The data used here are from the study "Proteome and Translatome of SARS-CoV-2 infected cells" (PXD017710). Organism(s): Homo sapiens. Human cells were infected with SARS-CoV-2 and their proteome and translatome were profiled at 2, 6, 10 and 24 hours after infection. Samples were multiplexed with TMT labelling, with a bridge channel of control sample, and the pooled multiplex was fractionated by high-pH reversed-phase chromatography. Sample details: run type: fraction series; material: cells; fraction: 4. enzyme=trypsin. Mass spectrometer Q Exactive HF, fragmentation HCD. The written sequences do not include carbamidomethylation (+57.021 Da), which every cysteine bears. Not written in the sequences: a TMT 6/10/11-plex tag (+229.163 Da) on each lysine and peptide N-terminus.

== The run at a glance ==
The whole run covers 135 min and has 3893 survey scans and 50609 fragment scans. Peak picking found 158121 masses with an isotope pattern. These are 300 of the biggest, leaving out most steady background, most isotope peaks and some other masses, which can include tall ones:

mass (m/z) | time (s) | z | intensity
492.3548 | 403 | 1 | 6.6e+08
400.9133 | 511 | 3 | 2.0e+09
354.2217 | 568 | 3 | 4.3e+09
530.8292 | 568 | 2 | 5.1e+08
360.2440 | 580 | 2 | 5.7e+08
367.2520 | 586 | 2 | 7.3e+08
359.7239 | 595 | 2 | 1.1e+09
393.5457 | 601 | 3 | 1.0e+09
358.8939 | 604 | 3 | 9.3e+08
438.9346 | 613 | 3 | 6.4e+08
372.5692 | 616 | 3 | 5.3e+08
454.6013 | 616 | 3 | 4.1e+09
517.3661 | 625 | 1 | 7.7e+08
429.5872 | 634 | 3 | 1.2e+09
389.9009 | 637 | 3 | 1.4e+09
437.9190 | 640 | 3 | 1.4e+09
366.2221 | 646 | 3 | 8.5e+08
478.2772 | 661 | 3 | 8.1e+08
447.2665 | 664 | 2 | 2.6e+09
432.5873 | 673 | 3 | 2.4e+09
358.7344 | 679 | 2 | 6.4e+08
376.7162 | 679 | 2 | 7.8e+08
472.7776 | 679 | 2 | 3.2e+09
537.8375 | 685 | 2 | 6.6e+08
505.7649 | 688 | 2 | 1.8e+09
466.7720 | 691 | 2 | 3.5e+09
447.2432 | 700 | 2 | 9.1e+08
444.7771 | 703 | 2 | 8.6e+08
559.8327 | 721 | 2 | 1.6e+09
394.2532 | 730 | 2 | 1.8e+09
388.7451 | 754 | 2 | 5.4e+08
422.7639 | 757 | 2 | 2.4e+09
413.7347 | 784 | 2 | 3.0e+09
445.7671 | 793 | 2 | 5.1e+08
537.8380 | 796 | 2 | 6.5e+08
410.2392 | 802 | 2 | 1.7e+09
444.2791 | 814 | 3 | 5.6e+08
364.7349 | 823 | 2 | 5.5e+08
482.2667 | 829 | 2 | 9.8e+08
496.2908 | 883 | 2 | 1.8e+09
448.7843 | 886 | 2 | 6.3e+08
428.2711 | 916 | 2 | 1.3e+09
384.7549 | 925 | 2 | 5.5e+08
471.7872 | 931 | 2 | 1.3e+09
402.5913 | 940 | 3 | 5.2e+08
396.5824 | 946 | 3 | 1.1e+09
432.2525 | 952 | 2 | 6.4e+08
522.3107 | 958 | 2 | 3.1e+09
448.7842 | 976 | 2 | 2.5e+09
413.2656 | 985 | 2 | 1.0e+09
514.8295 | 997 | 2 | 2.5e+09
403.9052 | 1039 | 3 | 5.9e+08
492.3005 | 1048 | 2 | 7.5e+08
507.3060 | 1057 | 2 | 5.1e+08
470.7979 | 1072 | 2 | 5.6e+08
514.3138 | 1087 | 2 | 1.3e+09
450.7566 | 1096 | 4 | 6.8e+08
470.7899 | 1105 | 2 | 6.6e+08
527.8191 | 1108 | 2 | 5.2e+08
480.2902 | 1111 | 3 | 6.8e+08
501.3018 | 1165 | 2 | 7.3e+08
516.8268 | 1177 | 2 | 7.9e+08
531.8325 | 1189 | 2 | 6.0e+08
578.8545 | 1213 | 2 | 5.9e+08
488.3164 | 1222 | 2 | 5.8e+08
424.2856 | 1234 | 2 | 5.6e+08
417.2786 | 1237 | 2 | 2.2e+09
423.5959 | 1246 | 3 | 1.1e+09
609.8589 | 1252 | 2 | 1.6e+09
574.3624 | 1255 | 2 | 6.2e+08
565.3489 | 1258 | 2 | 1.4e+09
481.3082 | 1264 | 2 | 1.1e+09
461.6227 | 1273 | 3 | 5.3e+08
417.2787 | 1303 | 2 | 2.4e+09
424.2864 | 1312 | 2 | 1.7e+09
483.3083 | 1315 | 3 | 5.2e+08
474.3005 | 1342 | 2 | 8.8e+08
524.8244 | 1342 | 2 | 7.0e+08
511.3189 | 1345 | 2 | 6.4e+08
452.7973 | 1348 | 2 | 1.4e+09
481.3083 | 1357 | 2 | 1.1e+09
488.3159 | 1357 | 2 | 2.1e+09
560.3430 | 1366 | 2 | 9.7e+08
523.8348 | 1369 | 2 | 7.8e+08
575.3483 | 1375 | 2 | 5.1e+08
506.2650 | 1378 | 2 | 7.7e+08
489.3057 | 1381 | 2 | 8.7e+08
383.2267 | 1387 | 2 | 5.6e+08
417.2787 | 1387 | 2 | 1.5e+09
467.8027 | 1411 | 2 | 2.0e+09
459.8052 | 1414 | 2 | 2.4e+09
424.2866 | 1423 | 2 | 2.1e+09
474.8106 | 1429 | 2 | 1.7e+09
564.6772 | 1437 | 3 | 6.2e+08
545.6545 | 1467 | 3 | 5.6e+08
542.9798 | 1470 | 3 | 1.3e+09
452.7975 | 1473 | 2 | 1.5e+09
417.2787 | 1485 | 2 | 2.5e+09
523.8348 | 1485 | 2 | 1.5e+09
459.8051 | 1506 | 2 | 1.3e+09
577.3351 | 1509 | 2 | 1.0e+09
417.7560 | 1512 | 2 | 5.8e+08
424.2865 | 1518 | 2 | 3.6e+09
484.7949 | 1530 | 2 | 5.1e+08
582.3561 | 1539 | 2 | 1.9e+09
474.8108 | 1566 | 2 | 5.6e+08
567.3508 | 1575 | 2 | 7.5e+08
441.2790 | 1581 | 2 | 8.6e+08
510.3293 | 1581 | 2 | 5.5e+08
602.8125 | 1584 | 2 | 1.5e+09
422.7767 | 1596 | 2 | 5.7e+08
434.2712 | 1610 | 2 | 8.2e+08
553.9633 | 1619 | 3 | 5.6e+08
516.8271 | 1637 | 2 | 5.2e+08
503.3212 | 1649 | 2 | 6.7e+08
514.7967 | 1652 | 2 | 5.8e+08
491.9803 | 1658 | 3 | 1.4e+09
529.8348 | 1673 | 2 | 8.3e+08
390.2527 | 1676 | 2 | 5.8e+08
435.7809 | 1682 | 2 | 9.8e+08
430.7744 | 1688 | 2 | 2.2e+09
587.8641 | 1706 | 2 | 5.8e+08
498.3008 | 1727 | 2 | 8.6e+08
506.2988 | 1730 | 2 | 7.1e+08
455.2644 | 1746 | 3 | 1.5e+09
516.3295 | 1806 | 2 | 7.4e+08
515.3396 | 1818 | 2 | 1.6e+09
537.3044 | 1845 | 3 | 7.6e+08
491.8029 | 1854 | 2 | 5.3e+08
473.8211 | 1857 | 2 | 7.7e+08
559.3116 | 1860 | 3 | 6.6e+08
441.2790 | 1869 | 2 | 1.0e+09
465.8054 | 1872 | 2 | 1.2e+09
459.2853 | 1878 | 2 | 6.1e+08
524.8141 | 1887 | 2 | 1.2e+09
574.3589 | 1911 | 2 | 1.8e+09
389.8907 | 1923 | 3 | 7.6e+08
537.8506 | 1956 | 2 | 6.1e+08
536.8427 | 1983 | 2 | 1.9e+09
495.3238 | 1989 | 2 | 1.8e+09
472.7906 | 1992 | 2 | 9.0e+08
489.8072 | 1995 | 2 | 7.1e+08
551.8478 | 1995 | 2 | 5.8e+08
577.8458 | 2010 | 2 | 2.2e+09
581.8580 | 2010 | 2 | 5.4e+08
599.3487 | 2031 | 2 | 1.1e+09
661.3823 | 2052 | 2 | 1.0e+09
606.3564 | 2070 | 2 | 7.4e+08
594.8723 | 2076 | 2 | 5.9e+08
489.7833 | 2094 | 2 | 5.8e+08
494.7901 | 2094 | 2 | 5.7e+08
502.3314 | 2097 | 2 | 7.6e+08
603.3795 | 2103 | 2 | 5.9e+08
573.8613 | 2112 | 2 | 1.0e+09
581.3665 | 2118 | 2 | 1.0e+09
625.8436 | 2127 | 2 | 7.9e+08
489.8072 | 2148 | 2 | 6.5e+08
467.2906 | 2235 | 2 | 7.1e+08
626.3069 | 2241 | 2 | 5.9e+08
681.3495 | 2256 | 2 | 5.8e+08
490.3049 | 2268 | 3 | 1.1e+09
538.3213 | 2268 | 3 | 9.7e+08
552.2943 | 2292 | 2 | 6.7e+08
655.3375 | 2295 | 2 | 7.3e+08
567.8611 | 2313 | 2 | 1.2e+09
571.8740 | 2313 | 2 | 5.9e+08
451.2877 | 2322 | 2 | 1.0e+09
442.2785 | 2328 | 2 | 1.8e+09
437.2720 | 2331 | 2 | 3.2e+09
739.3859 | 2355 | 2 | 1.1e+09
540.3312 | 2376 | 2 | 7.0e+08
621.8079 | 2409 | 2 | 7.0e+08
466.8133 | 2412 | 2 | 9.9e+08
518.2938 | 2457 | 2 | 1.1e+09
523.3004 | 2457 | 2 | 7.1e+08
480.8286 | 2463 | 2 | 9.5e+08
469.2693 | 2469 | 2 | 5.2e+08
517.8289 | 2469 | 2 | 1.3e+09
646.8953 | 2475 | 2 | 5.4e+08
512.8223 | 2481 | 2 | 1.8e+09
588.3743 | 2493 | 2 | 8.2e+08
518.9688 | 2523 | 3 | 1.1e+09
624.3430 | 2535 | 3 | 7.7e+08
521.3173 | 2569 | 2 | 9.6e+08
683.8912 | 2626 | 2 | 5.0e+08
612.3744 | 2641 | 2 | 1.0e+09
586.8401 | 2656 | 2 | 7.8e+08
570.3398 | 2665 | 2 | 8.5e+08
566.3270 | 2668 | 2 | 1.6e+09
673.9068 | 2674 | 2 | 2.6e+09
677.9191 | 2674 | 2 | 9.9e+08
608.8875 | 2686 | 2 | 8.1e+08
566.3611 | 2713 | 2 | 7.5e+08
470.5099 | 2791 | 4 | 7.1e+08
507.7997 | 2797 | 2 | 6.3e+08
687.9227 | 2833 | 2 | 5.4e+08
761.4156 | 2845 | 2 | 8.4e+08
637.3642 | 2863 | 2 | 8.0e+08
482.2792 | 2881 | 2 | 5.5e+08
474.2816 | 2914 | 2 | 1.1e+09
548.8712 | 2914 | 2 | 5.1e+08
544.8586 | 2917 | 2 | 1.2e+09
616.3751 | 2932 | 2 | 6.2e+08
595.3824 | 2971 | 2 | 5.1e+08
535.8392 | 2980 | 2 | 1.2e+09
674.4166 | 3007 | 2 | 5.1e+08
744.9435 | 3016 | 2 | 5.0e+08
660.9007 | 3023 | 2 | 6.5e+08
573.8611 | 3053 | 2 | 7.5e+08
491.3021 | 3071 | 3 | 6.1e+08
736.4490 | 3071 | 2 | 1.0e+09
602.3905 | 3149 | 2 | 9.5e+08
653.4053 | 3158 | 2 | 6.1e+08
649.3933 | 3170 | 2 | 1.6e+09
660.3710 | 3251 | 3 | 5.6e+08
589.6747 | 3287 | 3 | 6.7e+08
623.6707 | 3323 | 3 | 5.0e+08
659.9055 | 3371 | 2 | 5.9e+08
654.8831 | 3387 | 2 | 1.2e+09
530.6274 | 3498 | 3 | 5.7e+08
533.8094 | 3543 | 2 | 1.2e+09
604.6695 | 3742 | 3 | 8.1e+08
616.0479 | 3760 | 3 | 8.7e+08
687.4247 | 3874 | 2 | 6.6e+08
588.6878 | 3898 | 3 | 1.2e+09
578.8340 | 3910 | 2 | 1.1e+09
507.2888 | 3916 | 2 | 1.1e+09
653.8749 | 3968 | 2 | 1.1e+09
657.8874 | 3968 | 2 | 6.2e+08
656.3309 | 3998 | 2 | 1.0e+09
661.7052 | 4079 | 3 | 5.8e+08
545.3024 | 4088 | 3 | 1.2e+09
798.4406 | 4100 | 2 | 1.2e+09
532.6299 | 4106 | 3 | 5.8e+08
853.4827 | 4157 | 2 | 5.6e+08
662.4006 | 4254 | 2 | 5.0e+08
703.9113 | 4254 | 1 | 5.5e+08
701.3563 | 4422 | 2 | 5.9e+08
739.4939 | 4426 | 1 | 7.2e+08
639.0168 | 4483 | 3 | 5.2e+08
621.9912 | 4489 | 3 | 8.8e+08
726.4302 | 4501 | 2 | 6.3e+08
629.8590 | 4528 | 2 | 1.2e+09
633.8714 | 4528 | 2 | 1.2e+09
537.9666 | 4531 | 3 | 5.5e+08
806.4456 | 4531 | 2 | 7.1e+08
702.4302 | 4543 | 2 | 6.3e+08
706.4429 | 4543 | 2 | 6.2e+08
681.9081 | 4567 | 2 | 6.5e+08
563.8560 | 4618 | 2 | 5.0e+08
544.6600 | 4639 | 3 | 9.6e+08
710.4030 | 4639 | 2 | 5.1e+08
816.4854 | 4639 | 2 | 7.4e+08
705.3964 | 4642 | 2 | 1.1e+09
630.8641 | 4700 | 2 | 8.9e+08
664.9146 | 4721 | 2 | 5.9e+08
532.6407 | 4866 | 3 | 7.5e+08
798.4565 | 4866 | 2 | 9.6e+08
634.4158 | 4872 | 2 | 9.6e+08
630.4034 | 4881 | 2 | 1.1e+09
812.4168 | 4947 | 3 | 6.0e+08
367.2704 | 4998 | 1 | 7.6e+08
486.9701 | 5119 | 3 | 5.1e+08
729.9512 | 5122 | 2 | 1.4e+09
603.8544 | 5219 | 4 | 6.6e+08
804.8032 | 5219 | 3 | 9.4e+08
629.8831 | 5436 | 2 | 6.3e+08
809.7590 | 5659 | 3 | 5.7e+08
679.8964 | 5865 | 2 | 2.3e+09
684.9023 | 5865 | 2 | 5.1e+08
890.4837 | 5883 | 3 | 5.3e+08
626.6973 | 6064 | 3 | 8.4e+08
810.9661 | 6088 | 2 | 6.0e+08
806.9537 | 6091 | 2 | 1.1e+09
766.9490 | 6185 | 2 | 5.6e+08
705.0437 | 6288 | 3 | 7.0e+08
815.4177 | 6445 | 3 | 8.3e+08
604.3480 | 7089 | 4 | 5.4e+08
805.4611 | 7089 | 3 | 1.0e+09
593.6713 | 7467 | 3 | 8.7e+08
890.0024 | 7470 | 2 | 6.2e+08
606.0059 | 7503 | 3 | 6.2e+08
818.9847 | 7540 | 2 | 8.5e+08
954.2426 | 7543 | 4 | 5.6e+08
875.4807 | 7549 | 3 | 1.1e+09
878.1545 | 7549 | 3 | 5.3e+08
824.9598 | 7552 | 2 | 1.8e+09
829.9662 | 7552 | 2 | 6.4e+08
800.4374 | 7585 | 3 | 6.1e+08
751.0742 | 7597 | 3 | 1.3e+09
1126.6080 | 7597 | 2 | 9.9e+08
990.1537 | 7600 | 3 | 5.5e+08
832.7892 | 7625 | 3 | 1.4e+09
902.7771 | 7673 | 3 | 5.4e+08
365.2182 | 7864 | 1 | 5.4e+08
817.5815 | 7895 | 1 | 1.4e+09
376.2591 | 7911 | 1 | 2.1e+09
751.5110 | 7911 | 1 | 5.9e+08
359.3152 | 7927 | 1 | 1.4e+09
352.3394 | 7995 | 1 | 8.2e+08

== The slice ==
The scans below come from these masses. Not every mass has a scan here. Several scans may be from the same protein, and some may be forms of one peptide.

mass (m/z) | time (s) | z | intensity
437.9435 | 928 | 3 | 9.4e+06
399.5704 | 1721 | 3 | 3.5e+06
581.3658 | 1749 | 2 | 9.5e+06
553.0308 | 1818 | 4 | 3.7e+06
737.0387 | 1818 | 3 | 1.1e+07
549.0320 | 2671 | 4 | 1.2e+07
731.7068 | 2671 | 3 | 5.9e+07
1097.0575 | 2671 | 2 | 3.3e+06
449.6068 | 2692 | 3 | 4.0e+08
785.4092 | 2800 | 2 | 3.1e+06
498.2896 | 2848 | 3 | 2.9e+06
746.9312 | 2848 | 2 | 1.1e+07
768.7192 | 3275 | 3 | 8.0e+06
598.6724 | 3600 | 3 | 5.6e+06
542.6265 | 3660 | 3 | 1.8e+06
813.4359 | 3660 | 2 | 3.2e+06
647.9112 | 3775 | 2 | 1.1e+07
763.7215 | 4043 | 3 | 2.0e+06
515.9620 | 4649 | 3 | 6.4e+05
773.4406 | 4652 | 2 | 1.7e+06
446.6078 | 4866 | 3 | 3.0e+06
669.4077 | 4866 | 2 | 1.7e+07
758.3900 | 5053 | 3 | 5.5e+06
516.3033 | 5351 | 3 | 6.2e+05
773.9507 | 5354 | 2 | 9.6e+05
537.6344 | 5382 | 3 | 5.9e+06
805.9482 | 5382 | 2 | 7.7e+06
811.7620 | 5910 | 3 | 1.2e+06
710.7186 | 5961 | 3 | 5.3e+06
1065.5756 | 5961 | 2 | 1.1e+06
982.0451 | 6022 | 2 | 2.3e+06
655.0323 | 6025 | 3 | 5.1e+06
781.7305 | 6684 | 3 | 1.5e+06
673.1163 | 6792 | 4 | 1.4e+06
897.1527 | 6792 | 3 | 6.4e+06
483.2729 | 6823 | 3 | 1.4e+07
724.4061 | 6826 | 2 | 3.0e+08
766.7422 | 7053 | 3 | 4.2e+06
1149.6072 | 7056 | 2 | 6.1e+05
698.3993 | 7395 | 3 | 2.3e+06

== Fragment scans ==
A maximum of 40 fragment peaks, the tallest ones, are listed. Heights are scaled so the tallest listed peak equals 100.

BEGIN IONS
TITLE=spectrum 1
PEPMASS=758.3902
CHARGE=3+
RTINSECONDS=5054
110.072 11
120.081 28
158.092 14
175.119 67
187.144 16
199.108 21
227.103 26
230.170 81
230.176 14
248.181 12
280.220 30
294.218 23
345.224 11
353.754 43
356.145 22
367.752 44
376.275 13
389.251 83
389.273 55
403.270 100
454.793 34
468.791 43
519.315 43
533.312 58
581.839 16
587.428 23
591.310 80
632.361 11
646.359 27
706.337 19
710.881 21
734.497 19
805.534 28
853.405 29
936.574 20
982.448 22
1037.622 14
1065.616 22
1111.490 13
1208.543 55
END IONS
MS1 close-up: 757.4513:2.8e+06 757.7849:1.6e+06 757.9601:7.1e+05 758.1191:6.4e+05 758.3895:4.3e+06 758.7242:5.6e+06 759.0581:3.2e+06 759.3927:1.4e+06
Peaks accounted for:
- 175.119: y1
- 389.251: y3
- 591.310: y5
- 706.337: y6
- 853.405: y7
- 982.448: y8
- 1111.490: y9
- 1208.543: y10
- 587.428: b1
- 294.218: b1^2+
- 734.497: b2
- 367.752: b2^2+
- 805.534: b3
- 403.270: b3^2+
- 936.574: b4
- 468.791: b4^2+
- 1065.616: b5
- 533.312: b5^2+
- 581.839: b6^2+
- 646.359: b7^2+
- 710.881: b8^2+
- 158.092: y1-NH3
- 1037.622: a5
- 199.108: int EP-CO
- 227.103: int EP
- 356.145: int EPE
- 120.081: imm. F
- 230.170: whole tag
Shortlist:
1. KFAMEPEEFDSDTLR, 99%

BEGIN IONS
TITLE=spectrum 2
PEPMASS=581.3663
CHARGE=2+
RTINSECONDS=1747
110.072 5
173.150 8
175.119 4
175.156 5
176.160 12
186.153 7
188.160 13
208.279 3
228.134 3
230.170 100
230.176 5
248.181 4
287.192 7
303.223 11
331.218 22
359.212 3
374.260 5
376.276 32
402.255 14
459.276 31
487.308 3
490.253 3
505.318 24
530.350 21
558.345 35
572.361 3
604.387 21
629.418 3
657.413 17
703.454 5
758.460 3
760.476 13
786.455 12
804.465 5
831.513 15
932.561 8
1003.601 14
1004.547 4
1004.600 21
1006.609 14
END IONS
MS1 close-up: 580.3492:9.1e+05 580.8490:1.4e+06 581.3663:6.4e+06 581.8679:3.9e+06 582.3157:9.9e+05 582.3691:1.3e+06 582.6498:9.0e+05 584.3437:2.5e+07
Peaks accounted for:
- 376.276: y1
- 505.318: y2
- 604.387: y3
- 703.454: y4
- 760.476: y5
- 831.513: y6
- 331.218: b1
- 402.255: b2
- 459.276: b3
- 558.345: b4
- 657.413: b5
- 786.455: b6
- 487.308: y2-H2O
- 303.223: a1
- 374.260: a2
- 530.350: a4
- 629.418: a5
- 758.460: a6
- 572.361: prec-H2O^2+
- 228.134: int AGV
- 230.170: whole tag
Shortlist:
1. TAGVVEK, 99%

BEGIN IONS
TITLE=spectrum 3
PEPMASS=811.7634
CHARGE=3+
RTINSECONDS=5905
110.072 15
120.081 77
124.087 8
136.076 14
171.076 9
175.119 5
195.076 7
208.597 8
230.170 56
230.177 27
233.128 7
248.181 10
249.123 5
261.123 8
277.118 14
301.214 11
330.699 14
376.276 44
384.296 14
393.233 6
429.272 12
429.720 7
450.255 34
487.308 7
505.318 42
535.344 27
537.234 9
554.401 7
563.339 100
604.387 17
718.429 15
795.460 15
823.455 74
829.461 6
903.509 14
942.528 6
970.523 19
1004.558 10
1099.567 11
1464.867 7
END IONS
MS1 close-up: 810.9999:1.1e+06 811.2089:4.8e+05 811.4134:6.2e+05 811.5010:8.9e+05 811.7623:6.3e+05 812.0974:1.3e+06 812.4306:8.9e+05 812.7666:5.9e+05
Peaks accounted for:
- 376.276: y1
- 505.318: y2
- 604.387: y3
- 718.429: y4
- 903.509: y6
- 1004.558: y7
- 393.233: b1
- 450.255: b2
- 563.339: b3
- 823.455: b5
- 970.523: b6
- 1099.567: b7
- 487.308: y2-H2O
- 829.461: y5-NH3
- 535.344: a3
- 795.460: a5
- 942.528: a6
- 233.128: int PY-CO
- 249.123: int FE-CO
- 261.123: int PY
- 277.118: int FE
- 537.234: int PYFE
- 120.081: imm. F
- 136.076: imm. Y
- 230.170: whole tag
Shortlist:
1. YGIPYFETSAATGQNVEK, 99%

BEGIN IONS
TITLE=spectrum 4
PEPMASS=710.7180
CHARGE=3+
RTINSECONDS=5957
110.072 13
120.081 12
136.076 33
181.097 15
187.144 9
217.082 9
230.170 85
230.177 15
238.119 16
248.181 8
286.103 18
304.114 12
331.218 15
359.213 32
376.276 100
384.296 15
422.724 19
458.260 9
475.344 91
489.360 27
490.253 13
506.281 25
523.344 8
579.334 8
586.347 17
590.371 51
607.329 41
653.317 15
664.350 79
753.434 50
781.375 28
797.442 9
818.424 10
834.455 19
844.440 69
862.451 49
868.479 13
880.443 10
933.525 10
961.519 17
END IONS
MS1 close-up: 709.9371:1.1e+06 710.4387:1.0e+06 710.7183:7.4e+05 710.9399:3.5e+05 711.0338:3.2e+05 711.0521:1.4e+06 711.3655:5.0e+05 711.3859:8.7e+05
Peaks accounted for:
- 376.276: y1
- 475.344: y2
- 590.371: y3
- 753.434: y4
- 359.213: b1
- 506.281: b2
- 607.329: b3
- 664.350: b4
- 862.451: b6
- 961.519: b7
- 844.440: b6-H2O
- 331.218: a1
- 579.334: a3
- 834.455: a6
- 933.525: a7
- 217.082: int DT
- 286.103: int SDT-H2O
- 304.114: int SDT
- 120.081: imm. F
- 136.076: imm. Y
- 230.170: whole tag
Shortlist:
1. EFTGPTVSDTLYDVK, 99%

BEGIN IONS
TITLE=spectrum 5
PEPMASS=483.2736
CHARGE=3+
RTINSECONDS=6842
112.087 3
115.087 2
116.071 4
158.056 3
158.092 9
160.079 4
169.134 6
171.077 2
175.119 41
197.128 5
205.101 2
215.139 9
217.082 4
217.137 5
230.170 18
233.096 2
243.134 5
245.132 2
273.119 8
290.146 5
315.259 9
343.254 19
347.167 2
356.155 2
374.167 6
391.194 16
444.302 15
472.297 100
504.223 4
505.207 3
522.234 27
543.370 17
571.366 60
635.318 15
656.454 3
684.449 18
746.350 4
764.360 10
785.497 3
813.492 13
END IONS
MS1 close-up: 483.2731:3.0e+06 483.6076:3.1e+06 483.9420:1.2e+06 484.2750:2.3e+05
Peaks accounted for:
- 175.119: y1
- 290.146: y2
- 391.194: y3
- 522.234: y4
- 635.318: y5
- 764.360: y6
- 343.254: b1
- 472.297: b2
- 571.366: b3
- 684.449: b4
- 813.492: b5
- 158.092: y1-NH3
- 273.119: y2-NH3
- 374.167: y3-NH3
- 504.223: y4-H2O
- 505.207: y4-NH3
- 746.350: y6-H2O
- 315.259: a1
- 444.302: a2
- 543.370: a3
- 656.454: a4
- 785.497: a5
- 205.101: int MT-CO
- 215.139: int IE-CO
- 217.082: int TD
- 217.137: int IM-CO
- 233.096: int MT
- 243.134: int IE
- 245.132: int IM
- 112.087: imm. R-NH3
- 230.170: whole tag
Shortlist:
1. IEVIEIMTDR, 99%

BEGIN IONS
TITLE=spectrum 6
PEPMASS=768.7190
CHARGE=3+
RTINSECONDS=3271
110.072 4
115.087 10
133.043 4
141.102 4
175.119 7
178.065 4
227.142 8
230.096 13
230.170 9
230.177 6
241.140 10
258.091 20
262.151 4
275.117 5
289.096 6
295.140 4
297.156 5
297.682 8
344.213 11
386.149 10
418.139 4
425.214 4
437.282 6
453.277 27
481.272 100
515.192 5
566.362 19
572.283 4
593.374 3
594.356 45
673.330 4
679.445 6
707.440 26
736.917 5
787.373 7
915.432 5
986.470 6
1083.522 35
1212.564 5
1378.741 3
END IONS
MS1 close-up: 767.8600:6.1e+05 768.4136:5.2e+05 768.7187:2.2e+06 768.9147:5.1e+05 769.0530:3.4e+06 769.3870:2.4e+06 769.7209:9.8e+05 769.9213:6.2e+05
Peaks accounted for:
- 175.119: y1
- 262.151: y2
- 425.214: y3
- 572.283: y4
- 673.330: y5
- 787.373: y6
- 915.432: y7
- 986.470: y8
- 1083.522: y9
- 1212.564: y10
- 344.213: b2
- 481.272: b3
- 241.140: b3^2+
- 594.356: b4
- 297.682: b4^2+
- 707.440: b5
- 453.277: a3
- 566.362: a4
- 679.445: a5
- 230.096: int PC-CO
- 258.091: int PC
- 289.096: int CQ
- 297.156: int PAQ
- 386.149: int PCQ
- 418.139: int CQE
- 515.192: int PCQE
- 110.072: imm. H
- 133.043: imm. C(cam)
- 230.170: whole tag
Shortlist:
1. GGHILPCQEPAQNTFYSR, 99%

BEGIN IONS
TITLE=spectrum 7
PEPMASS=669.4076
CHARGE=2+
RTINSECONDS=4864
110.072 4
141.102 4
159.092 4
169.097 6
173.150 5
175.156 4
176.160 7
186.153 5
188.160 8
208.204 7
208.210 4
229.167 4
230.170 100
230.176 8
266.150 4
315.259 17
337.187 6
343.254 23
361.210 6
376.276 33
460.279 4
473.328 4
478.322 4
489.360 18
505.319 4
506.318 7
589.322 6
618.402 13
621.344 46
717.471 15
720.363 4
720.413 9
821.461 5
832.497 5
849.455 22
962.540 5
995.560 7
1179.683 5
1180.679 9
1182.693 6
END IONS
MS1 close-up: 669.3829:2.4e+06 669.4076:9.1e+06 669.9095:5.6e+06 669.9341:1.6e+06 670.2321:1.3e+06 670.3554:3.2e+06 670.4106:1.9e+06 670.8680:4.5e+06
Peaks accounted for:
- 376.276: y1
- 489.360: y2
- 618.402: y3
- 717.471: y4
- 832.497: y5
- 995.560: y6
- 343.254: b1
- 506.318: b2
- 621.344: b3
- 720.413: b4
- 849.455: b5
- 962.540: b6
- 315.259: a1
- 478.322: a2
- 821.461: a5
- 230.170: whole tag
Shortlist:
1. LYDVEIK, 99%

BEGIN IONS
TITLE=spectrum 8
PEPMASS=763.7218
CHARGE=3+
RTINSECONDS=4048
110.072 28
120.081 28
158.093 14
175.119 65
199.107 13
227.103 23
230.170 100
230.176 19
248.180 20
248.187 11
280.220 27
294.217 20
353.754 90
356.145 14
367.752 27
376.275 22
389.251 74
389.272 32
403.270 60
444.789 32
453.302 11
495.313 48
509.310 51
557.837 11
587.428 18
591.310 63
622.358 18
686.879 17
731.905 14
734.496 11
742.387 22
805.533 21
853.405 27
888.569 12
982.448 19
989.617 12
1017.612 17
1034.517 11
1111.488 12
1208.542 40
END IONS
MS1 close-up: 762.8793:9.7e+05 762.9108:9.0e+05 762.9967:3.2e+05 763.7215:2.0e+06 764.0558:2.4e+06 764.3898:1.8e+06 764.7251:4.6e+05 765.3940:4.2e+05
Against scan 1, this peptide measures about 15.99 Da heavier. The peaks in common include that scan's b3^2+, y1, y3, y5, y7, y8, y9 and y10.
Peaks accounted for:
- 175.119: y1
- 389.251: y3
- 591.310: y5
- 853.405: y7
- 982.448: y8
- 1111.488: y9
- 1208.542: y10
- 587.428: b1
- 294.217: b1^2+
- 734.496: b2
- 367.752: b2^2+
- 805.533: b3
- 403.270: b3^2+
- 158.093: y1-NH3
- 888.569: b4-CH4SO
- 1017.612: b5-CH4SO
- 742.387: prec-CH4SO^3+
- 199.107: int EP-CO
- 227.103: int EP
- 356.145: int EPE
- 120.081: imm. F
- 230.170: whole tag
Shortlist:
1. KFAM(ox)EPEEFDSDTLR, 99%

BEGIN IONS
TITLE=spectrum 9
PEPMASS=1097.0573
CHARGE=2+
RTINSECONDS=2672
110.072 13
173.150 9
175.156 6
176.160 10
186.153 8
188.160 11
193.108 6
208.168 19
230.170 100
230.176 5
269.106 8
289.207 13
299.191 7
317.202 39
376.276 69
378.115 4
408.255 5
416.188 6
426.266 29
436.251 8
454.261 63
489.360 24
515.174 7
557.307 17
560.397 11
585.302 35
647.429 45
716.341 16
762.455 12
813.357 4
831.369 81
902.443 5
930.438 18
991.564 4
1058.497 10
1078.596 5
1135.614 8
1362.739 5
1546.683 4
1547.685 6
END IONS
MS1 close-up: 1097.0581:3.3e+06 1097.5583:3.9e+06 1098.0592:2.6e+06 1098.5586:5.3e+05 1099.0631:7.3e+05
Peaks accounted for:
- 376.276: y1
- 489.360: y2
- 560.397: y3
- 647.429: y4
- 762.455: y5
- 991.564: y7
- 1078.596: y8
- 1135.614: y9
- 1362.739: y11
- 317.202: b1
- 454.261: b2
- 585.302: b3
- 716.341: b4
- 831.369: b5
- 930.438: b6
- 1058.497: b7
- 1546.683: b12
- 436.251: b2-H2O
- 813.357: b5-H2O
- 289.207: a1
- 426.266: a2
- 557.307: a3
- 902.443: a6
- 269.106: int HM
- 378.115: int MMD
- 515.174: int HMMD
- 110.072: imm. H
- 230.170: whole tag
- 1547.685: b12 isotope
Shortlist:
1. SHMMDVQGSTQDSAIK, 99%

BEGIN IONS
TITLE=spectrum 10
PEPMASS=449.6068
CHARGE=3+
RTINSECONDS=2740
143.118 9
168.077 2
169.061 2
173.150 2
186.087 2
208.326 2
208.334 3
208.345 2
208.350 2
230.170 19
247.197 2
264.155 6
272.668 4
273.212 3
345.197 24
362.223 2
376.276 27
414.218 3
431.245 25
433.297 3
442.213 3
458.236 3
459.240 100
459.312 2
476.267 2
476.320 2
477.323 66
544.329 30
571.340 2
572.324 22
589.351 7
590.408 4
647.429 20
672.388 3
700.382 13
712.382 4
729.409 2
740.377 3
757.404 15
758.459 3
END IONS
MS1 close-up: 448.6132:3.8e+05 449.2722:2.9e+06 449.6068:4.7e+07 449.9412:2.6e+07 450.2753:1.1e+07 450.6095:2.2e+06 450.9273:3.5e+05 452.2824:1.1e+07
Peaks accounted for: no ion series assigned
Shortlist: none found

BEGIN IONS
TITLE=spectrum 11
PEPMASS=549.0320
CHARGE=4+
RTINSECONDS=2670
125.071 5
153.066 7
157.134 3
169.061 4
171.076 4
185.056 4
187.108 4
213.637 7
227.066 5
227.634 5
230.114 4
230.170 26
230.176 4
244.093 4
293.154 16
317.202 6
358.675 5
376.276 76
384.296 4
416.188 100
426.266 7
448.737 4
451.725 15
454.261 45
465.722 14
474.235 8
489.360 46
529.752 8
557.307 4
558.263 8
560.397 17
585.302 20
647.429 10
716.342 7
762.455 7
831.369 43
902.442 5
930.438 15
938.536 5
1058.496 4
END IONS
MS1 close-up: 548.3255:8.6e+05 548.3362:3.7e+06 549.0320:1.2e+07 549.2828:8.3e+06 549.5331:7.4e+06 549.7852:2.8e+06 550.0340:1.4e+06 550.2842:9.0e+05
The same neutral mass as scan 9, in a different charge state and at about the same time. The peaks in common include scan 9's b5, b6, b7, y1, y2, y3, y4 and y5.
Peaks accounted for:
- 376.276: y1
- 489.360: y2
- 560.397: y3
- 647.429: y4
- 762.455: y5
- 317.202: b1
- 454.261: b2
- 227.634: b2^2+
- 585.302: b3
- 293.154: b3^2+
- 716.342: b4
- 358.675: b4^2+
- 831.369: b5
- 416.188: b5^2+
- 930.438: b6
- 465.722: b6^2+
- 1058.496: b7
- 529.752: b7^2+
- 558.263: b8^2+
- 426.266: a2
- 557.307: a3
- 902.442: a6
- 230.114: int TQ
- 244.093: int QD
- 230.170: whole tag
Shortlist:
1. SHMMDVQGSTQDSAIK, 99%

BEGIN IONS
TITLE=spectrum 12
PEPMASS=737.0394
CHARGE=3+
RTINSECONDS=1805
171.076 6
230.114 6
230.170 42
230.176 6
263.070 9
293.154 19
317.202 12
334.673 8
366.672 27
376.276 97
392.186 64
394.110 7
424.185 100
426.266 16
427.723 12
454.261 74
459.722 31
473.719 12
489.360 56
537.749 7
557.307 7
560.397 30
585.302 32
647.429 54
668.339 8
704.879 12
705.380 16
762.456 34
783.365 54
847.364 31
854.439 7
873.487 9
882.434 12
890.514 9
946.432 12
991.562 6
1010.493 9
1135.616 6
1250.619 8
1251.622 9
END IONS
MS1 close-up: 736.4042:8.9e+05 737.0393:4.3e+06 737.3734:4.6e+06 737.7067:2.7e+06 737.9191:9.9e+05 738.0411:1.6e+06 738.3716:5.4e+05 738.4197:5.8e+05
Compared with scan 9, the neutral mass is about 16.00 Da heavier. Shared peaks include that scan's b3, y1, y2, y3, y4, y5, y7 and y9. Moved by the same mass: scan 9's b5 to 847.364, b6 to 946.432.
Peaks accounted for:
- 376.276: y1
- 489.360: y2
- 560.397: y3
- 647.429: y4
- 762.456: y5
- 890.514: y6
- 991.562: y7
- 1135.616: y9
- 317.202: b1
- 454.261: b2
- 585.302: b3
- 293.154: b3^2+
- 366.672: b4^2+
- 847.364: b5
- 424.185: b5^2+
- 946.432: b6
- 473.719: b6^2+
- 537.749: b7^2+
- 873.487: y6-NH3
- 668.339: b4-CH4SO
- 783.365: b5-CH4SO
- 882.434: b6-CH4SO
- 1010.493: b7-CH4SO
- 426.266: a2
- 557.307: a3
- 230.114: int TQ
- 263.070: int M(ox)D
- 394.110: int MM(ox)D
- 230.170: whole tag
Shortlist:
1. SHMM(ox)DVQGSTQDSAIK, 99%

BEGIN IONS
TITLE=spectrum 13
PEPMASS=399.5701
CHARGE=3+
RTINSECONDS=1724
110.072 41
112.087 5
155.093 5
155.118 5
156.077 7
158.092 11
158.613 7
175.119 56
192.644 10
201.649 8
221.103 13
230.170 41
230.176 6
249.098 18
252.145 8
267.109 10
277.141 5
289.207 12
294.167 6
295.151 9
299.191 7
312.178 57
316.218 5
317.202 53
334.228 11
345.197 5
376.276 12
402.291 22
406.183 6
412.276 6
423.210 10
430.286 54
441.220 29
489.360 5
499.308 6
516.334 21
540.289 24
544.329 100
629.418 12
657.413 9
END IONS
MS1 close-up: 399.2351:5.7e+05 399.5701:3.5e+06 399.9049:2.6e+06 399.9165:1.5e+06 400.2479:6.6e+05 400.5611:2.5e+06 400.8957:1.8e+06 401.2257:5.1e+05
Peaks accounted for:
- 175.119: y1
- 312.178: y2
- 441.220: y3
- 540.289: y4
- 317.202: b1
- 430.286: b2
- 544.329: b3
- 657.413: b4
- 158.092: y1-NH3
- 294.167: y2-H2O
- 295.151: y2-NH3
- 423.210: y3-H2O
- 412.276: b2-H2O
- 289.207: a1
- 402.291: a2
- 516.334: a3
- 629.418: a4
- 249.098: int EH-H2O
- 267.109: int EH
- 110.072: imm. H
- 112.087: imm. R-NH3
- 230.170: whole tag
Shortlist:
1. SINIVEHR, 99%

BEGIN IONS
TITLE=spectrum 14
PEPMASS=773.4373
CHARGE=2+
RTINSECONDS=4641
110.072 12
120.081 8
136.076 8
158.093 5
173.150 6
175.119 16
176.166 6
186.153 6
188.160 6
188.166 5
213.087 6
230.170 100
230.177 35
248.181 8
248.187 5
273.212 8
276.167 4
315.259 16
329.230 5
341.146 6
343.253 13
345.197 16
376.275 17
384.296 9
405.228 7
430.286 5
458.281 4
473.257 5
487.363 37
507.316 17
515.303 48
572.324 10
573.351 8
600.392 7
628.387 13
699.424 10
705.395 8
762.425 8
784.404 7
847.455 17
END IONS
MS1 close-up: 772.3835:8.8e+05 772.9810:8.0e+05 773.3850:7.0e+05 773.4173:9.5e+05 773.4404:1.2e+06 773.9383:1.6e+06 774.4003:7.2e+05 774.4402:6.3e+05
Peaks accounted for:
- 376.275: y1
- 507.316: y2
- 847.455: y5
- 343.253: b1
- 515.303: b3
- 628.387: b4
- 699.424: b5
- 315.259: a1
- 600.392: a4
- 341.146: int PQD
- 230.170: whole tag
Shortlist:
1. IGDLAPQDMK, 99%

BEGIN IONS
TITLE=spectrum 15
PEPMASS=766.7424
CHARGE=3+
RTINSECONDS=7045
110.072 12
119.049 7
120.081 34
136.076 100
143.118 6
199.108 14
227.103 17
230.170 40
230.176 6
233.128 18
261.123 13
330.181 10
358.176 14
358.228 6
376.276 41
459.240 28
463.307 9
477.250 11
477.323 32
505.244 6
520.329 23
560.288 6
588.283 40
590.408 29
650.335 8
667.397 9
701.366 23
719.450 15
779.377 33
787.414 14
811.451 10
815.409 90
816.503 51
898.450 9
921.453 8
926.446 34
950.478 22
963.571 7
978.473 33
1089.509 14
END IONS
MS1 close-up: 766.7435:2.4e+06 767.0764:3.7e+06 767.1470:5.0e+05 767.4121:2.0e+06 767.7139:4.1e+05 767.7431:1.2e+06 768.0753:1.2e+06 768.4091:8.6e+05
Peaks accounted for:
- 376.276: y1
- 477.323: y2
- 590.408: y3
- 719.450: y4
- 816.503: y5
- 963.571: y6
- 459.240: b2
- 588.283: b3
- 701.366: b4
- 815.409: b5
- 978.473: b6
- 560.288: a3
- 787.414: a5
- 950.478: a6
- 199.108: int PE-CO
- 227.103: int PE
- 233.128: int YP-CO
- 261.123: int YP
- 358.176: int YPP
- 505.244: int PPYF
- 120.081: imm. F
- 136.076: imm. Y
- 230.170: whole tag
Shortlist:
1. NDELNYPPYFPELTK, 99%

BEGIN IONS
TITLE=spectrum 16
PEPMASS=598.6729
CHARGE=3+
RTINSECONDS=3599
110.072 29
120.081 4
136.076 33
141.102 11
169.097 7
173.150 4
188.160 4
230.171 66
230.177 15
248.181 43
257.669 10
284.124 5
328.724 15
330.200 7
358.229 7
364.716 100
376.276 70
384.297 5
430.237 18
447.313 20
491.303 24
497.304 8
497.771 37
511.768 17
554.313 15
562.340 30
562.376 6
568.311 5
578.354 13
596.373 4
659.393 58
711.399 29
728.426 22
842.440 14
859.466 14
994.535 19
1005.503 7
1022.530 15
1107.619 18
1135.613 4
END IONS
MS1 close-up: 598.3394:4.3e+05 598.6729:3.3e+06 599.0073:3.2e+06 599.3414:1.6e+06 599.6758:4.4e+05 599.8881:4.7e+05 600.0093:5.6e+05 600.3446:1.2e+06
Peaks accounted for:
- 376.276: y1
- 491.303: y2
- 562.340: y3
- 659.393: y4
- 330.200: y4^2+
- 358.229: b1
- 257.669: b2^2+
- 728.426: b4
- 364.716: b4^2+
- 859.466: b5
- 430.237: b5^2+
- 1022.530: b6
- 511.768: b6^2+
- 1135.613: b7
- 568.311: b7^2+
- 497.304: b2-NH3
- 596.373: b3-NH3
- 711.399: b4-NH3
- 842.440: b5-NH3
- 1005.503: b6-NH3
- 994.535: a6
- 1107.619: a7
- 141.102: int PA-CO
- 169.097: int PA
- 284.124: int PAD
- 136.076: imm. Y
- 230.171: whole tag
Shortlist:
1. QRVDMYLPADK, 99%

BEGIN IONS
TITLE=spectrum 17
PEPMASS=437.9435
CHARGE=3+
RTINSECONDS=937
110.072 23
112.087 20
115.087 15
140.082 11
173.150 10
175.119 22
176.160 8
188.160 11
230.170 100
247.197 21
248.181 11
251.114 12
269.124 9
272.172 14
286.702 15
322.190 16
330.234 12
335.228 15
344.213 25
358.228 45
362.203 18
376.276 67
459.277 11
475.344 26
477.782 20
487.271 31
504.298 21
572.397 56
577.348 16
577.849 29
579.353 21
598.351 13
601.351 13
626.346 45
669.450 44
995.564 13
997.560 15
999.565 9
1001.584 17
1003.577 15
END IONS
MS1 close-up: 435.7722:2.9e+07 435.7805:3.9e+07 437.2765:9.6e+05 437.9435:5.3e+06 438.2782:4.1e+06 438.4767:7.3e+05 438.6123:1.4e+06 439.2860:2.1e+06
Peaks accounted for: no ion series assigned
Shortlist: no confident match

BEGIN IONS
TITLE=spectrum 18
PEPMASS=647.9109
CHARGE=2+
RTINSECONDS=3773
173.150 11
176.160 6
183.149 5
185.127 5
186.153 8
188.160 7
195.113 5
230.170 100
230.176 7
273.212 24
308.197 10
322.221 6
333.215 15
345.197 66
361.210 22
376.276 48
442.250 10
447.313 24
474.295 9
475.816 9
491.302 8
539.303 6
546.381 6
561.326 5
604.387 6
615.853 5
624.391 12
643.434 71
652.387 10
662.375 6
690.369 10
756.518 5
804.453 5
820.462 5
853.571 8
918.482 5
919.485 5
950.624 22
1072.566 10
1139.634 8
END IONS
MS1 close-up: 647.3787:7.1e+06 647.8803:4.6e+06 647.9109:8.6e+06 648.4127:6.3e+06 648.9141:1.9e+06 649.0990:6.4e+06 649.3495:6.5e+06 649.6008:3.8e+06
Peaks accounted for:
- 376.276: y1
- 447.313: y2
- 546.381: y3
- 643.434: y4
- 322.221: y4^2+
- 756.518: y5
- 853.571: y6
- 950.624: y7
- 475.816: y7^2+
- 345.197: b1
- 442.250: b2
- 539.303: b3
- 652.387: b4
- 624.391: a4
- 195.113: int PP
- 308.197: int PPI
- 230.170: whole tag
Shortlist:
1. DPPIPVAK, 99%
Looks chimeric with: MISEIDK (2+, m/z 647.38): b2 474.295, y2 491.302, b3 561.326, y3 604.387, b4 690.369, y5 820.462, b6 918.482

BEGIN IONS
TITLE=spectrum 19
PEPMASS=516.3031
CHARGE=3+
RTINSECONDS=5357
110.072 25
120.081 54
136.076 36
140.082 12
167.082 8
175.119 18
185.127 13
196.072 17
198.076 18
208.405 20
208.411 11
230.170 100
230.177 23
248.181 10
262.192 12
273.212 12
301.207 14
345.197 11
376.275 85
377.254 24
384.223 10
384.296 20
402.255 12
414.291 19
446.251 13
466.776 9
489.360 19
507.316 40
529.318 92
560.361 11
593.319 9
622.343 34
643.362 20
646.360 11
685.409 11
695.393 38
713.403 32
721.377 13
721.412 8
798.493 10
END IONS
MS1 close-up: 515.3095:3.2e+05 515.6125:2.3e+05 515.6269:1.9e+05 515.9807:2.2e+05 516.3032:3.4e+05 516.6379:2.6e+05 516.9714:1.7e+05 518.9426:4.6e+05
Peaks accounted for:
- 376.275: y1
- 507.316: y2
- 622.343: y3
- 721.412: y4
- 301.207: b1
- 414.291: b2
- 529.318: b3
- 713.403: b5
- 695.393: b5-H2O
- 273.212: a1
- 685.409: a5
- 230.170: whole tag
Shortlist:
1. AIDPSLVDMK, 99%

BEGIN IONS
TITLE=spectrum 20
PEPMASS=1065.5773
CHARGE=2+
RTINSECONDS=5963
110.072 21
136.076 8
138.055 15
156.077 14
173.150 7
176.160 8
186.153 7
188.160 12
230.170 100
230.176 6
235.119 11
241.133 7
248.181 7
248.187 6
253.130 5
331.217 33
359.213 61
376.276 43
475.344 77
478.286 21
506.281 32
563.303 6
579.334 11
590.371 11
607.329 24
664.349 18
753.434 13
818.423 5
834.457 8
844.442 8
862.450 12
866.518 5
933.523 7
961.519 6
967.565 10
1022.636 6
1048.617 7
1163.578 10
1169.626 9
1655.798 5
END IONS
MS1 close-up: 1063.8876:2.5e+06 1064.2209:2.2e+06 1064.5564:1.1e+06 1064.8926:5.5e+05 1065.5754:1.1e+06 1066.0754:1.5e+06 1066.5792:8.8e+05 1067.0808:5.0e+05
Same neutral mass as scan 4, in a different charge state and at about the same time. The peaks in common include scan 4's b3, b4, b6, b7, y1, y2, y3 and y4.
Peaks accounted for:
- 376.276: y1
- 475.344: y2
- 590.371: y3
- 753.434: y4
- 866.518: y5
- 967.565: y6
- 1169.626: y8
- 359.213: b1
- 506.281: b2
- 607.329: b3
- 664.349: b4
- 862.450: b6
- 961.519: b7
- 1163.578: b9
- 1655.798: b13
- 844.442: b6-H2O
- 331.217: a1
- 478.286: a2
- 579.334: a3
- 834.457: a6
- 933.523: a7
- 136.076: imm. Y
- 230.170: whole tag
Shortlist:
1. EFTGPTVSDTLYDVK, 99%

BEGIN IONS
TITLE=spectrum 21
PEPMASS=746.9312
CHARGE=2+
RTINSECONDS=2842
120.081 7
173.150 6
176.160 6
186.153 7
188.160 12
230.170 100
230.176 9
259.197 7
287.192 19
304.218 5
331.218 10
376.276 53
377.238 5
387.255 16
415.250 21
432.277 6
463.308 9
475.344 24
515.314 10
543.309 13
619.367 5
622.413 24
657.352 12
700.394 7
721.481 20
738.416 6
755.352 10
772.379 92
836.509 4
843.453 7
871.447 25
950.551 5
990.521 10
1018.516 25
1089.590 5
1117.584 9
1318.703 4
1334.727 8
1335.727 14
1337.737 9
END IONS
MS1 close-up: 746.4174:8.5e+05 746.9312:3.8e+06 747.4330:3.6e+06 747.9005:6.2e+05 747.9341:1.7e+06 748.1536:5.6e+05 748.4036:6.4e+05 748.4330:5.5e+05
Peaks accounted for:
- 376.276: y1
- 475.344: y2
- 622.413: y3
- 721.481: y4
- 836.509: y5
- 950.551: y6
- 287.192: b1
- 415.250: b2
- 543.309: b3
- 657.352: b4
- 772.379: b5
- 871.447: b6
- 1018.516: b7
- 1117.584: b8
- 755.352: b5-NH3
- 259.197: a1
- 387.255: a2
- 515.314: a3
- 843.453: a6
- 990.521: a7
- 1089.590: a8
- 738.416: prec-NH3^2+
- 120.081: imm. F
- 230.170: whole tag
Shortlist:
1. GQQNDVFVK, 99%

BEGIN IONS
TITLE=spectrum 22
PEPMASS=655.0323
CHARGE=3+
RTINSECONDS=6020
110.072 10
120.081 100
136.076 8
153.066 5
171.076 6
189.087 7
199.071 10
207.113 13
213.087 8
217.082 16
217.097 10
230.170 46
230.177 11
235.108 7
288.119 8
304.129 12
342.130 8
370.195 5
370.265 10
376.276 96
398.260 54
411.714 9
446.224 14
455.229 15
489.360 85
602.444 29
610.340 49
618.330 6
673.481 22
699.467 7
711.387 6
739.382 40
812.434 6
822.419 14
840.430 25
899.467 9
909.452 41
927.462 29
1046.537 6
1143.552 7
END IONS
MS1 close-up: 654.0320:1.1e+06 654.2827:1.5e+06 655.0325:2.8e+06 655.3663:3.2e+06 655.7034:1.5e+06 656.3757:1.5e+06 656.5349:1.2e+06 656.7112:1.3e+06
Peaks accounted for:
- 376.276: y1
- 489.360: y2
- 602.444: y3
- 673.481: y4
- 398.260: b2
- 610.340: b4
- 739.382: b5
- 840.430: b6
- 927.462: b7
- 822.419: b6-H2O
- 909.452: b7-H2O
- 1143.552: b9-H2O
- 370.265: a2
- 711.387: a5
- 812.434: a6
- 899.467: a7
- 171.076: int TS-H2O
- 189.087: int TS
- 199.071: int SE-H2O
- 207.113: int SF-CO
- 213.087: int PD
- 217.082: int SE
- 217.097: int SF-H2O
- 235.108: int SF
- 288.119: int SEA
- 342.130: int PDE
- 120.081: imm. F
- 230.170: whole tag
Shortlist:
1. PAPDETSFSEALLK, 99%

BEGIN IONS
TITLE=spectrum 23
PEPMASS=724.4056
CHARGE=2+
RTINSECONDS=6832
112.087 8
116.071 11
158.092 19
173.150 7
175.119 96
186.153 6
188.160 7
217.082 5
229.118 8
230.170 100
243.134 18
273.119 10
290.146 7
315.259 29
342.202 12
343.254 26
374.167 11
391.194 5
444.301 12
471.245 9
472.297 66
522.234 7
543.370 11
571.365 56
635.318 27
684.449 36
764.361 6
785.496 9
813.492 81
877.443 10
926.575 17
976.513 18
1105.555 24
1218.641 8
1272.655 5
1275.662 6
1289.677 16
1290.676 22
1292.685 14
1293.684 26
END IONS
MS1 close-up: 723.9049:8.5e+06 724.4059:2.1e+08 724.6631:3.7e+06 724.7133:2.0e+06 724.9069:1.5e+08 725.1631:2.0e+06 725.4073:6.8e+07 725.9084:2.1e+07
Same neutral mass as scan 5, in a different charge state and at about the same time. Shared peaks include that scan's b4, b5, y1, y2, y3, y4, y5 and y6.
Peaks accounted for:
- 175.119: y1
- 290.146: y2
- 391.194: y3
- 522.234: y4
- 635.318: y5
- 764.361: y6
- 877.443: y7
- 976.513: y8
- 1105.555: y9
- 343.254: b1
- 472.297: b2
- 571.365: b3
- 684.449: b4
- 813.492: b5
- 926.575: b6
- 158.092: y1-NH3
- 273.119: y2-NH3
- 374.167: y3-NH3
- 315.259: a1
- 444.301: a2
- 543.370: a3
- 785.496: a5
- 217.082: int TD
- 229.118: int EV
- 243.134: int IE
- 342.202: int EVI
- 471.245: int EVIE
- 112.087: imm. R-NH3
- 230.170: whole tag
Shortlist:
1. IEVIEIMTDR, 99%

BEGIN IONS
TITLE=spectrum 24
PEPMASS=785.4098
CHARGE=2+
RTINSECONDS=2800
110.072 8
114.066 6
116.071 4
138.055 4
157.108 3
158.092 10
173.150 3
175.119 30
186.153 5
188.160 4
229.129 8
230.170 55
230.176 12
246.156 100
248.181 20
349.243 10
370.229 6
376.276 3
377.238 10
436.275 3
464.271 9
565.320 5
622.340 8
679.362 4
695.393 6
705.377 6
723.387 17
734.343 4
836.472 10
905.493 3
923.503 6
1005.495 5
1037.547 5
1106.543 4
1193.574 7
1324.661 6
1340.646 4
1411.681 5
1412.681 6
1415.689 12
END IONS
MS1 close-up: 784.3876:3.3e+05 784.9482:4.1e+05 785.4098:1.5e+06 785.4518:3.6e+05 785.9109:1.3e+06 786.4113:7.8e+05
Peaks accounted for:
- 175.119: y1
- 246.156: y2
- 734.343: y7
- 1005.495: y10
- 1106.543: y11
- 1193.574: y12
- 377.238: b1
- 464.271: b2
- 565.320: b3
- 622.340: b4
- 723.387: b5
- 836.472: b6
- 923.503: b7
- 1037.547: b8
- 1324.661: b11
- 157.108: y1-H2O
- 158.092: y1-NH3
- 229.129: y2-NH3
- 705.377: b5-H2O
- 905.493: b7-H2O
- 349.243: a1
- 436.275: a2
- 695.393: a5
- 230.170: whole tag
Shortlist:
1. FSTGTLSNTADAR, 99%

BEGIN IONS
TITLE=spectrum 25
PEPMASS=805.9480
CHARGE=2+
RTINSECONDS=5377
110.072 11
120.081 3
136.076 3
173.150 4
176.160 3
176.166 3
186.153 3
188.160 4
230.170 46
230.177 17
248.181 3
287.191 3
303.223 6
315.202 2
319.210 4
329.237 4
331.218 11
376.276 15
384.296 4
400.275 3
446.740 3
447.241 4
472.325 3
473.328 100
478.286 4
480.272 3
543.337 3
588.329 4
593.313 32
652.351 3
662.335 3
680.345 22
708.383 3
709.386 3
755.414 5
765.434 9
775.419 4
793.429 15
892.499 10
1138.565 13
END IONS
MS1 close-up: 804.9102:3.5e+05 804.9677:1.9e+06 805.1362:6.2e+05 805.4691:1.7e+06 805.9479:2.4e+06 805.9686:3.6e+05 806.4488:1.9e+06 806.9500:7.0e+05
Peaks accounted for:
- 376.276: y1
- 473.328: y2
- 331.218: b1
- 478.286: b2
- 593.313: b3
- 680.345: b4
- 793.429: b5
- 892.499: b6
- 1138.565: b8
- 662.335: b4-H2O
- 775.419: b5-H2O
- 303.223: a1
- 652.351: a4
- 765.434: a5
- 120.081: imm. F
- 230.170: whole tag
Shortlist:
1. TFDSIVMDPK, 99%

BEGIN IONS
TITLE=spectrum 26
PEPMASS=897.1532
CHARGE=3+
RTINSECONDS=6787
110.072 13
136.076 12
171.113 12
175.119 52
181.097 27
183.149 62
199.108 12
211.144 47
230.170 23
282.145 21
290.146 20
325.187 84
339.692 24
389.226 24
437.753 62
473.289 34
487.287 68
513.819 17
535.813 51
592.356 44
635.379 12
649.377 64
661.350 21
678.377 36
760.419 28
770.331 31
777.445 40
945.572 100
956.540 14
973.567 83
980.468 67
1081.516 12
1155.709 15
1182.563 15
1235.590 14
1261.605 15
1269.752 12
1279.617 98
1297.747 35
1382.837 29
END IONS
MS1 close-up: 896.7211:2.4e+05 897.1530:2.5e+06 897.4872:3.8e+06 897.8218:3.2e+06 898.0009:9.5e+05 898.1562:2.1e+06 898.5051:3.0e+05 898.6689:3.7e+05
Peaks accounted for:
- 175.119: y1
- 290.146: y2
- 770.331: y6
- 980.468: y8
- 1081.516: y9
- 1182.563: y10
- 1279.617: y11
- 678.377: b3
- 339.692: b3^2+
- 777.445: b4
- 389.226: b4^2+
- 437.753: b5^2+
- 973.567: b6
- 487.287: b6^2+
- 535.813: b7^2+
- 592.356: b8^2+
- 1297.747: b9
- 649.377: b9^2+
- 1261.605: y11-H2O
- 661.350: b3-NH3
- 760.419: b4-NH3
- 956.540: b6-NH3
- 945.572: a6
- 1269.752: a9
- 171.113: int PT-CO
- 181.097: int PT-H2O
- 183.149: int PL-CO
- 199.108: int PT
- 211.144: int PL
- 325.187: int PLN
- 136.076: imm. Y
- 230.170: whole tag
Shortlist:
1. RYEVPVPLNIPTTPISTYEDR, 99%

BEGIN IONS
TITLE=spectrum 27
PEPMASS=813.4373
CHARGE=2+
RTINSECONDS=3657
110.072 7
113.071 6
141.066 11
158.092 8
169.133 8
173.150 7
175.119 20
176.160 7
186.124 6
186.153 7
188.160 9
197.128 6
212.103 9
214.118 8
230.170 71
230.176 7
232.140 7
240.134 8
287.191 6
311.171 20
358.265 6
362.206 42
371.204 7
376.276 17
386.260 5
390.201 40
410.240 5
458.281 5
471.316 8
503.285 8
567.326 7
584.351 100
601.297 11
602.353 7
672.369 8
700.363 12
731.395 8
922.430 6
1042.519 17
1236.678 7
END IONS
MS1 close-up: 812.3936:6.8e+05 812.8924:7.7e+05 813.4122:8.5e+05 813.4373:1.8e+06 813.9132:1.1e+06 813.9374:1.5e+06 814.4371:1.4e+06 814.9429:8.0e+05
Peaks accounted for:
- 175.119: y1
- 584.351: y5
- 1236.678: y11
- 390.201: b1
- 601.297: b3
- 700.363: b4
- 1042.519: b7
- 158.092: y1-NH3
- 371.204: y3-NH3
- 567.326: y5-NH3
- 362.206: a1
- 672.369: a4
- 169.133: int PV-CO
- 186.124: int NV-CO
- 197.128: int PV
- 212.103: int PN
- 214.118: int NV
- 311.171: int PNV
- 410.240: int PVNV
- 230.170: whole tag
Shortlist:
1. CPNVLNDPVNVR, 90%

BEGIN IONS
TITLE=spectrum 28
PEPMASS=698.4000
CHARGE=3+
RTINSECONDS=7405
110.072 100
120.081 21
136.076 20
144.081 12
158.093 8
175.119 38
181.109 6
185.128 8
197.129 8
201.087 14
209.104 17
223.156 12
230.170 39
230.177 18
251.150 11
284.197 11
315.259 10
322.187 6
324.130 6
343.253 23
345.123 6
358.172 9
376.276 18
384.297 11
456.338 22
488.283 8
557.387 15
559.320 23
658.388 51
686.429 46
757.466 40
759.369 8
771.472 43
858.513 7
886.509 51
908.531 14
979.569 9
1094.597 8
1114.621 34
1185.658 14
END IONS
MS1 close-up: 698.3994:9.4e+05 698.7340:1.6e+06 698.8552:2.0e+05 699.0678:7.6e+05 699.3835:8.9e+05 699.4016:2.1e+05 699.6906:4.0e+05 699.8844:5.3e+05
Peaks accounted for:
- 175.119: y1
- 488.283: y4
- 559.320: y5
- 658.388: y6
- 771.472: y7
- 908.531: y8
- 979.569: y9
- 1094.597: y10
- 343.253: b1
- 456.338: b2
- 557.387: b3
- 686.429: b4
- 757.466: b5
- 886.509: b6
- 1114.621: b8
- 1185.658: b9
- 158.093: y1-NH3
- 358.172: y3-NH3
- 315.259: a1
- 858.513: a6
- 181.109: int AH-CO
- 185.128: int AL
- 201.087: int EA
- 209.104: int AH
- 223.156: int HL-CO
- 251.150: int HL
- 284.197: int LVA
- 322.187: int AHL
- 324.130: int DAH
- 110.072: imm. H
- 230.170: whole tag
Shortlist:
1. ILTEAEIDAHLVALAER, 99%

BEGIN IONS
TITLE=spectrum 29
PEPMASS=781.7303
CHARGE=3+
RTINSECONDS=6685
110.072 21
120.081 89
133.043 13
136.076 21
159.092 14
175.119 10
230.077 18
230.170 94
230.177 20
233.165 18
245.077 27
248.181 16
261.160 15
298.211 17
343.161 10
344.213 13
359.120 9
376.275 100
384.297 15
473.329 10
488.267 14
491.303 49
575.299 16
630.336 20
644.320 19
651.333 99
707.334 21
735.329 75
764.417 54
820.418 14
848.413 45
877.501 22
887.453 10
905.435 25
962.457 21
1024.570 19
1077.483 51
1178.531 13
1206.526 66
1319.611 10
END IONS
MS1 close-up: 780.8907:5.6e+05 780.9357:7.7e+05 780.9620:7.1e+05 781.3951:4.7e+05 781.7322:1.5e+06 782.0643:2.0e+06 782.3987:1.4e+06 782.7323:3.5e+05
Peaks accounted for:
- 376.275: y1
- 491.303: y2
- 651.333: y3
- 764.417: y4
- 877.501: y5
- 1024.570: y6
- 344.213: b1
- 488.267: b3
- 575.299: b4
- 735.329: b5
- 848.413: b6
- 905.435: b7
- 962.457: b8
- 1077.483: b9
- 1206.526: b10
- 1319.611: b11
- 707.334: a5
- 820.418: a6
- 1178.531: a10
- 230.077: int GGD
- 233.165: int IF-CO
- 245.077: int DE
- 261.160: int IF
- 343.161: int LGGD
- 359.120: int GGDE
- 120.081: imm. F
- 133.043: imm. C(cam)
- 230.170: whole tag
Shortlist:
1. NSGSCLGGDEIFLLCDK, 99%

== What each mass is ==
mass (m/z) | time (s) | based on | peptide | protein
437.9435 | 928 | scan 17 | not assigned | -
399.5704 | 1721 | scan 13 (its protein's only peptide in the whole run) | SINIVEHR | TEFM (rests on one peptide)
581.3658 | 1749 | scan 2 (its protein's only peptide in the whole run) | TAGVVEK | SURF6 (rests on one peptide)
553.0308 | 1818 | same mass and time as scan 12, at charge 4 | SHMM(ox)DVQGSTQDSAIK | PDIA4
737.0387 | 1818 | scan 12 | SHMM(ox)DVQGSTQDSAIK | PDIA4
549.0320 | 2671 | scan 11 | SHMMDVQGSTQDSAIK | PDIA4
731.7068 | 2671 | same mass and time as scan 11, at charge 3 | SHMMDVQGSTQDSAIK | PDIA4
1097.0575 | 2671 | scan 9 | SHMMDVQGSTQDSAIK | PDIA4
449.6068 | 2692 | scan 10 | not assigned | -
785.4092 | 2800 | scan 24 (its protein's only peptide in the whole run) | FSTGTLSNTADAR | COBL (or a close relative) (rests on one peptide)
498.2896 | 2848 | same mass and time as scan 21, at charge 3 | GQQNDVFVK | SI
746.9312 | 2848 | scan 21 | GQQNDVFVK | SI
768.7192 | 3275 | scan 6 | GGHILPCQEPAQNTFYSR | SI
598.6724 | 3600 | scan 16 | QRVDMYLPADK | SI
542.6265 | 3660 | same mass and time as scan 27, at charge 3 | CPNVLNDPVNVR | SI
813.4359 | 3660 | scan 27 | CPNVLNDPVNVR | SI
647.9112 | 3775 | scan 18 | DPPIPVAK | PDIA4
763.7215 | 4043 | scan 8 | KFAM(ox)EPEEFDSDTLR | PDIA4
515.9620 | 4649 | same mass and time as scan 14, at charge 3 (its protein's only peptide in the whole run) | IGDLAPQDMK | ARHGAP18 (rests on one peptide)
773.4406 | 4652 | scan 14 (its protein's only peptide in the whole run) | IGDLAPQDMK | ARHGAP18 (rests on one peptide)
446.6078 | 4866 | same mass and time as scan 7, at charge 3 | LYDVEIK | SI
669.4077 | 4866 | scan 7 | LYDVEIK | SI
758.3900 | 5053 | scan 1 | KFAMEPEEFDSDTLR | PDIA4
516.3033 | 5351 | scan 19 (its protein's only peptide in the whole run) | AIDPSLVDMK | CLMN (rests on one peptide)
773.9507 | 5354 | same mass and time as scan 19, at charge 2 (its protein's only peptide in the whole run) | AIDPSLVDMK | CLMN (rests on one peptide)
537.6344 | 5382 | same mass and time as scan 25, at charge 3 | TFDSIVMDPK | PDIA4
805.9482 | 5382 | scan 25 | TFDSIVMDPK | PDIA4
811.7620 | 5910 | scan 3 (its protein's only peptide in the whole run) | YGIPYFETSAATGQNVEK | RAB27B (rests on one peptide)
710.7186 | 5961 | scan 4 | EFTGPTVSDTLYDVK | SI
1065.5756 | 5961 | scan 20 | EFTGPTVSDTLYDVK | SI
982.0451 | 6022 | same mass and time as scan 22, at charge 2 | PAPDETSFSEALLK | ILF2
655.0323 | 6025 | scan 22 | PAPDETSFSEALLK | ILF2
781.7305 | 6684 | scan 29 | NSGSCLGGDEIFLLCDK | RELA
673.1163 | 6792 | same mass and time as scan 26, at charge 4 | RYEVPVPLNIPTTPISTYEDR | SI
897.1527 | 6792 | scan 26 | RYEVPVPLNIPTTPISTYEDR | SI
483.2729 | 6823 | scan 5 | IEVIEIMTDR | HNRNPA1 (or a close relative)
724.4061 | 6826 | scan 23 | IEVIEIMTDR | HNRNPA1 (or a close relative)
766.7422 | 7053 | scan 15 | NDELNYPPYFPELTK | SI
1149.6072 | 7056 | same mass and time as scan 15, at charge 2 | NDELNYPPYFPELTK | SI
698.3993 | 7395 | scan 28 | ILTEAEIDAHLVALAER | PSMA6

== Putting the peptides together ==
- Scans 1, 8, 9, 11, 12, 18 and 25: 4 peptides of Protein disulfide-isomerase A4 (PDIA4, P13667). These scans cover residues 112-119, 371-386, 485-499 and 534-543 of its 645 residues.
- Scans 4, 6, 7, 15, 16, 20, 21, 26 and 27: 8 peptides of Sucrase-isomaltase, intestinal (SI, P14410). These scans cover residues 63-74, 179-193, 776-786, 1041-1068, 1314-1322, 1412-1426 and 1687-1704 of its 1827 residues.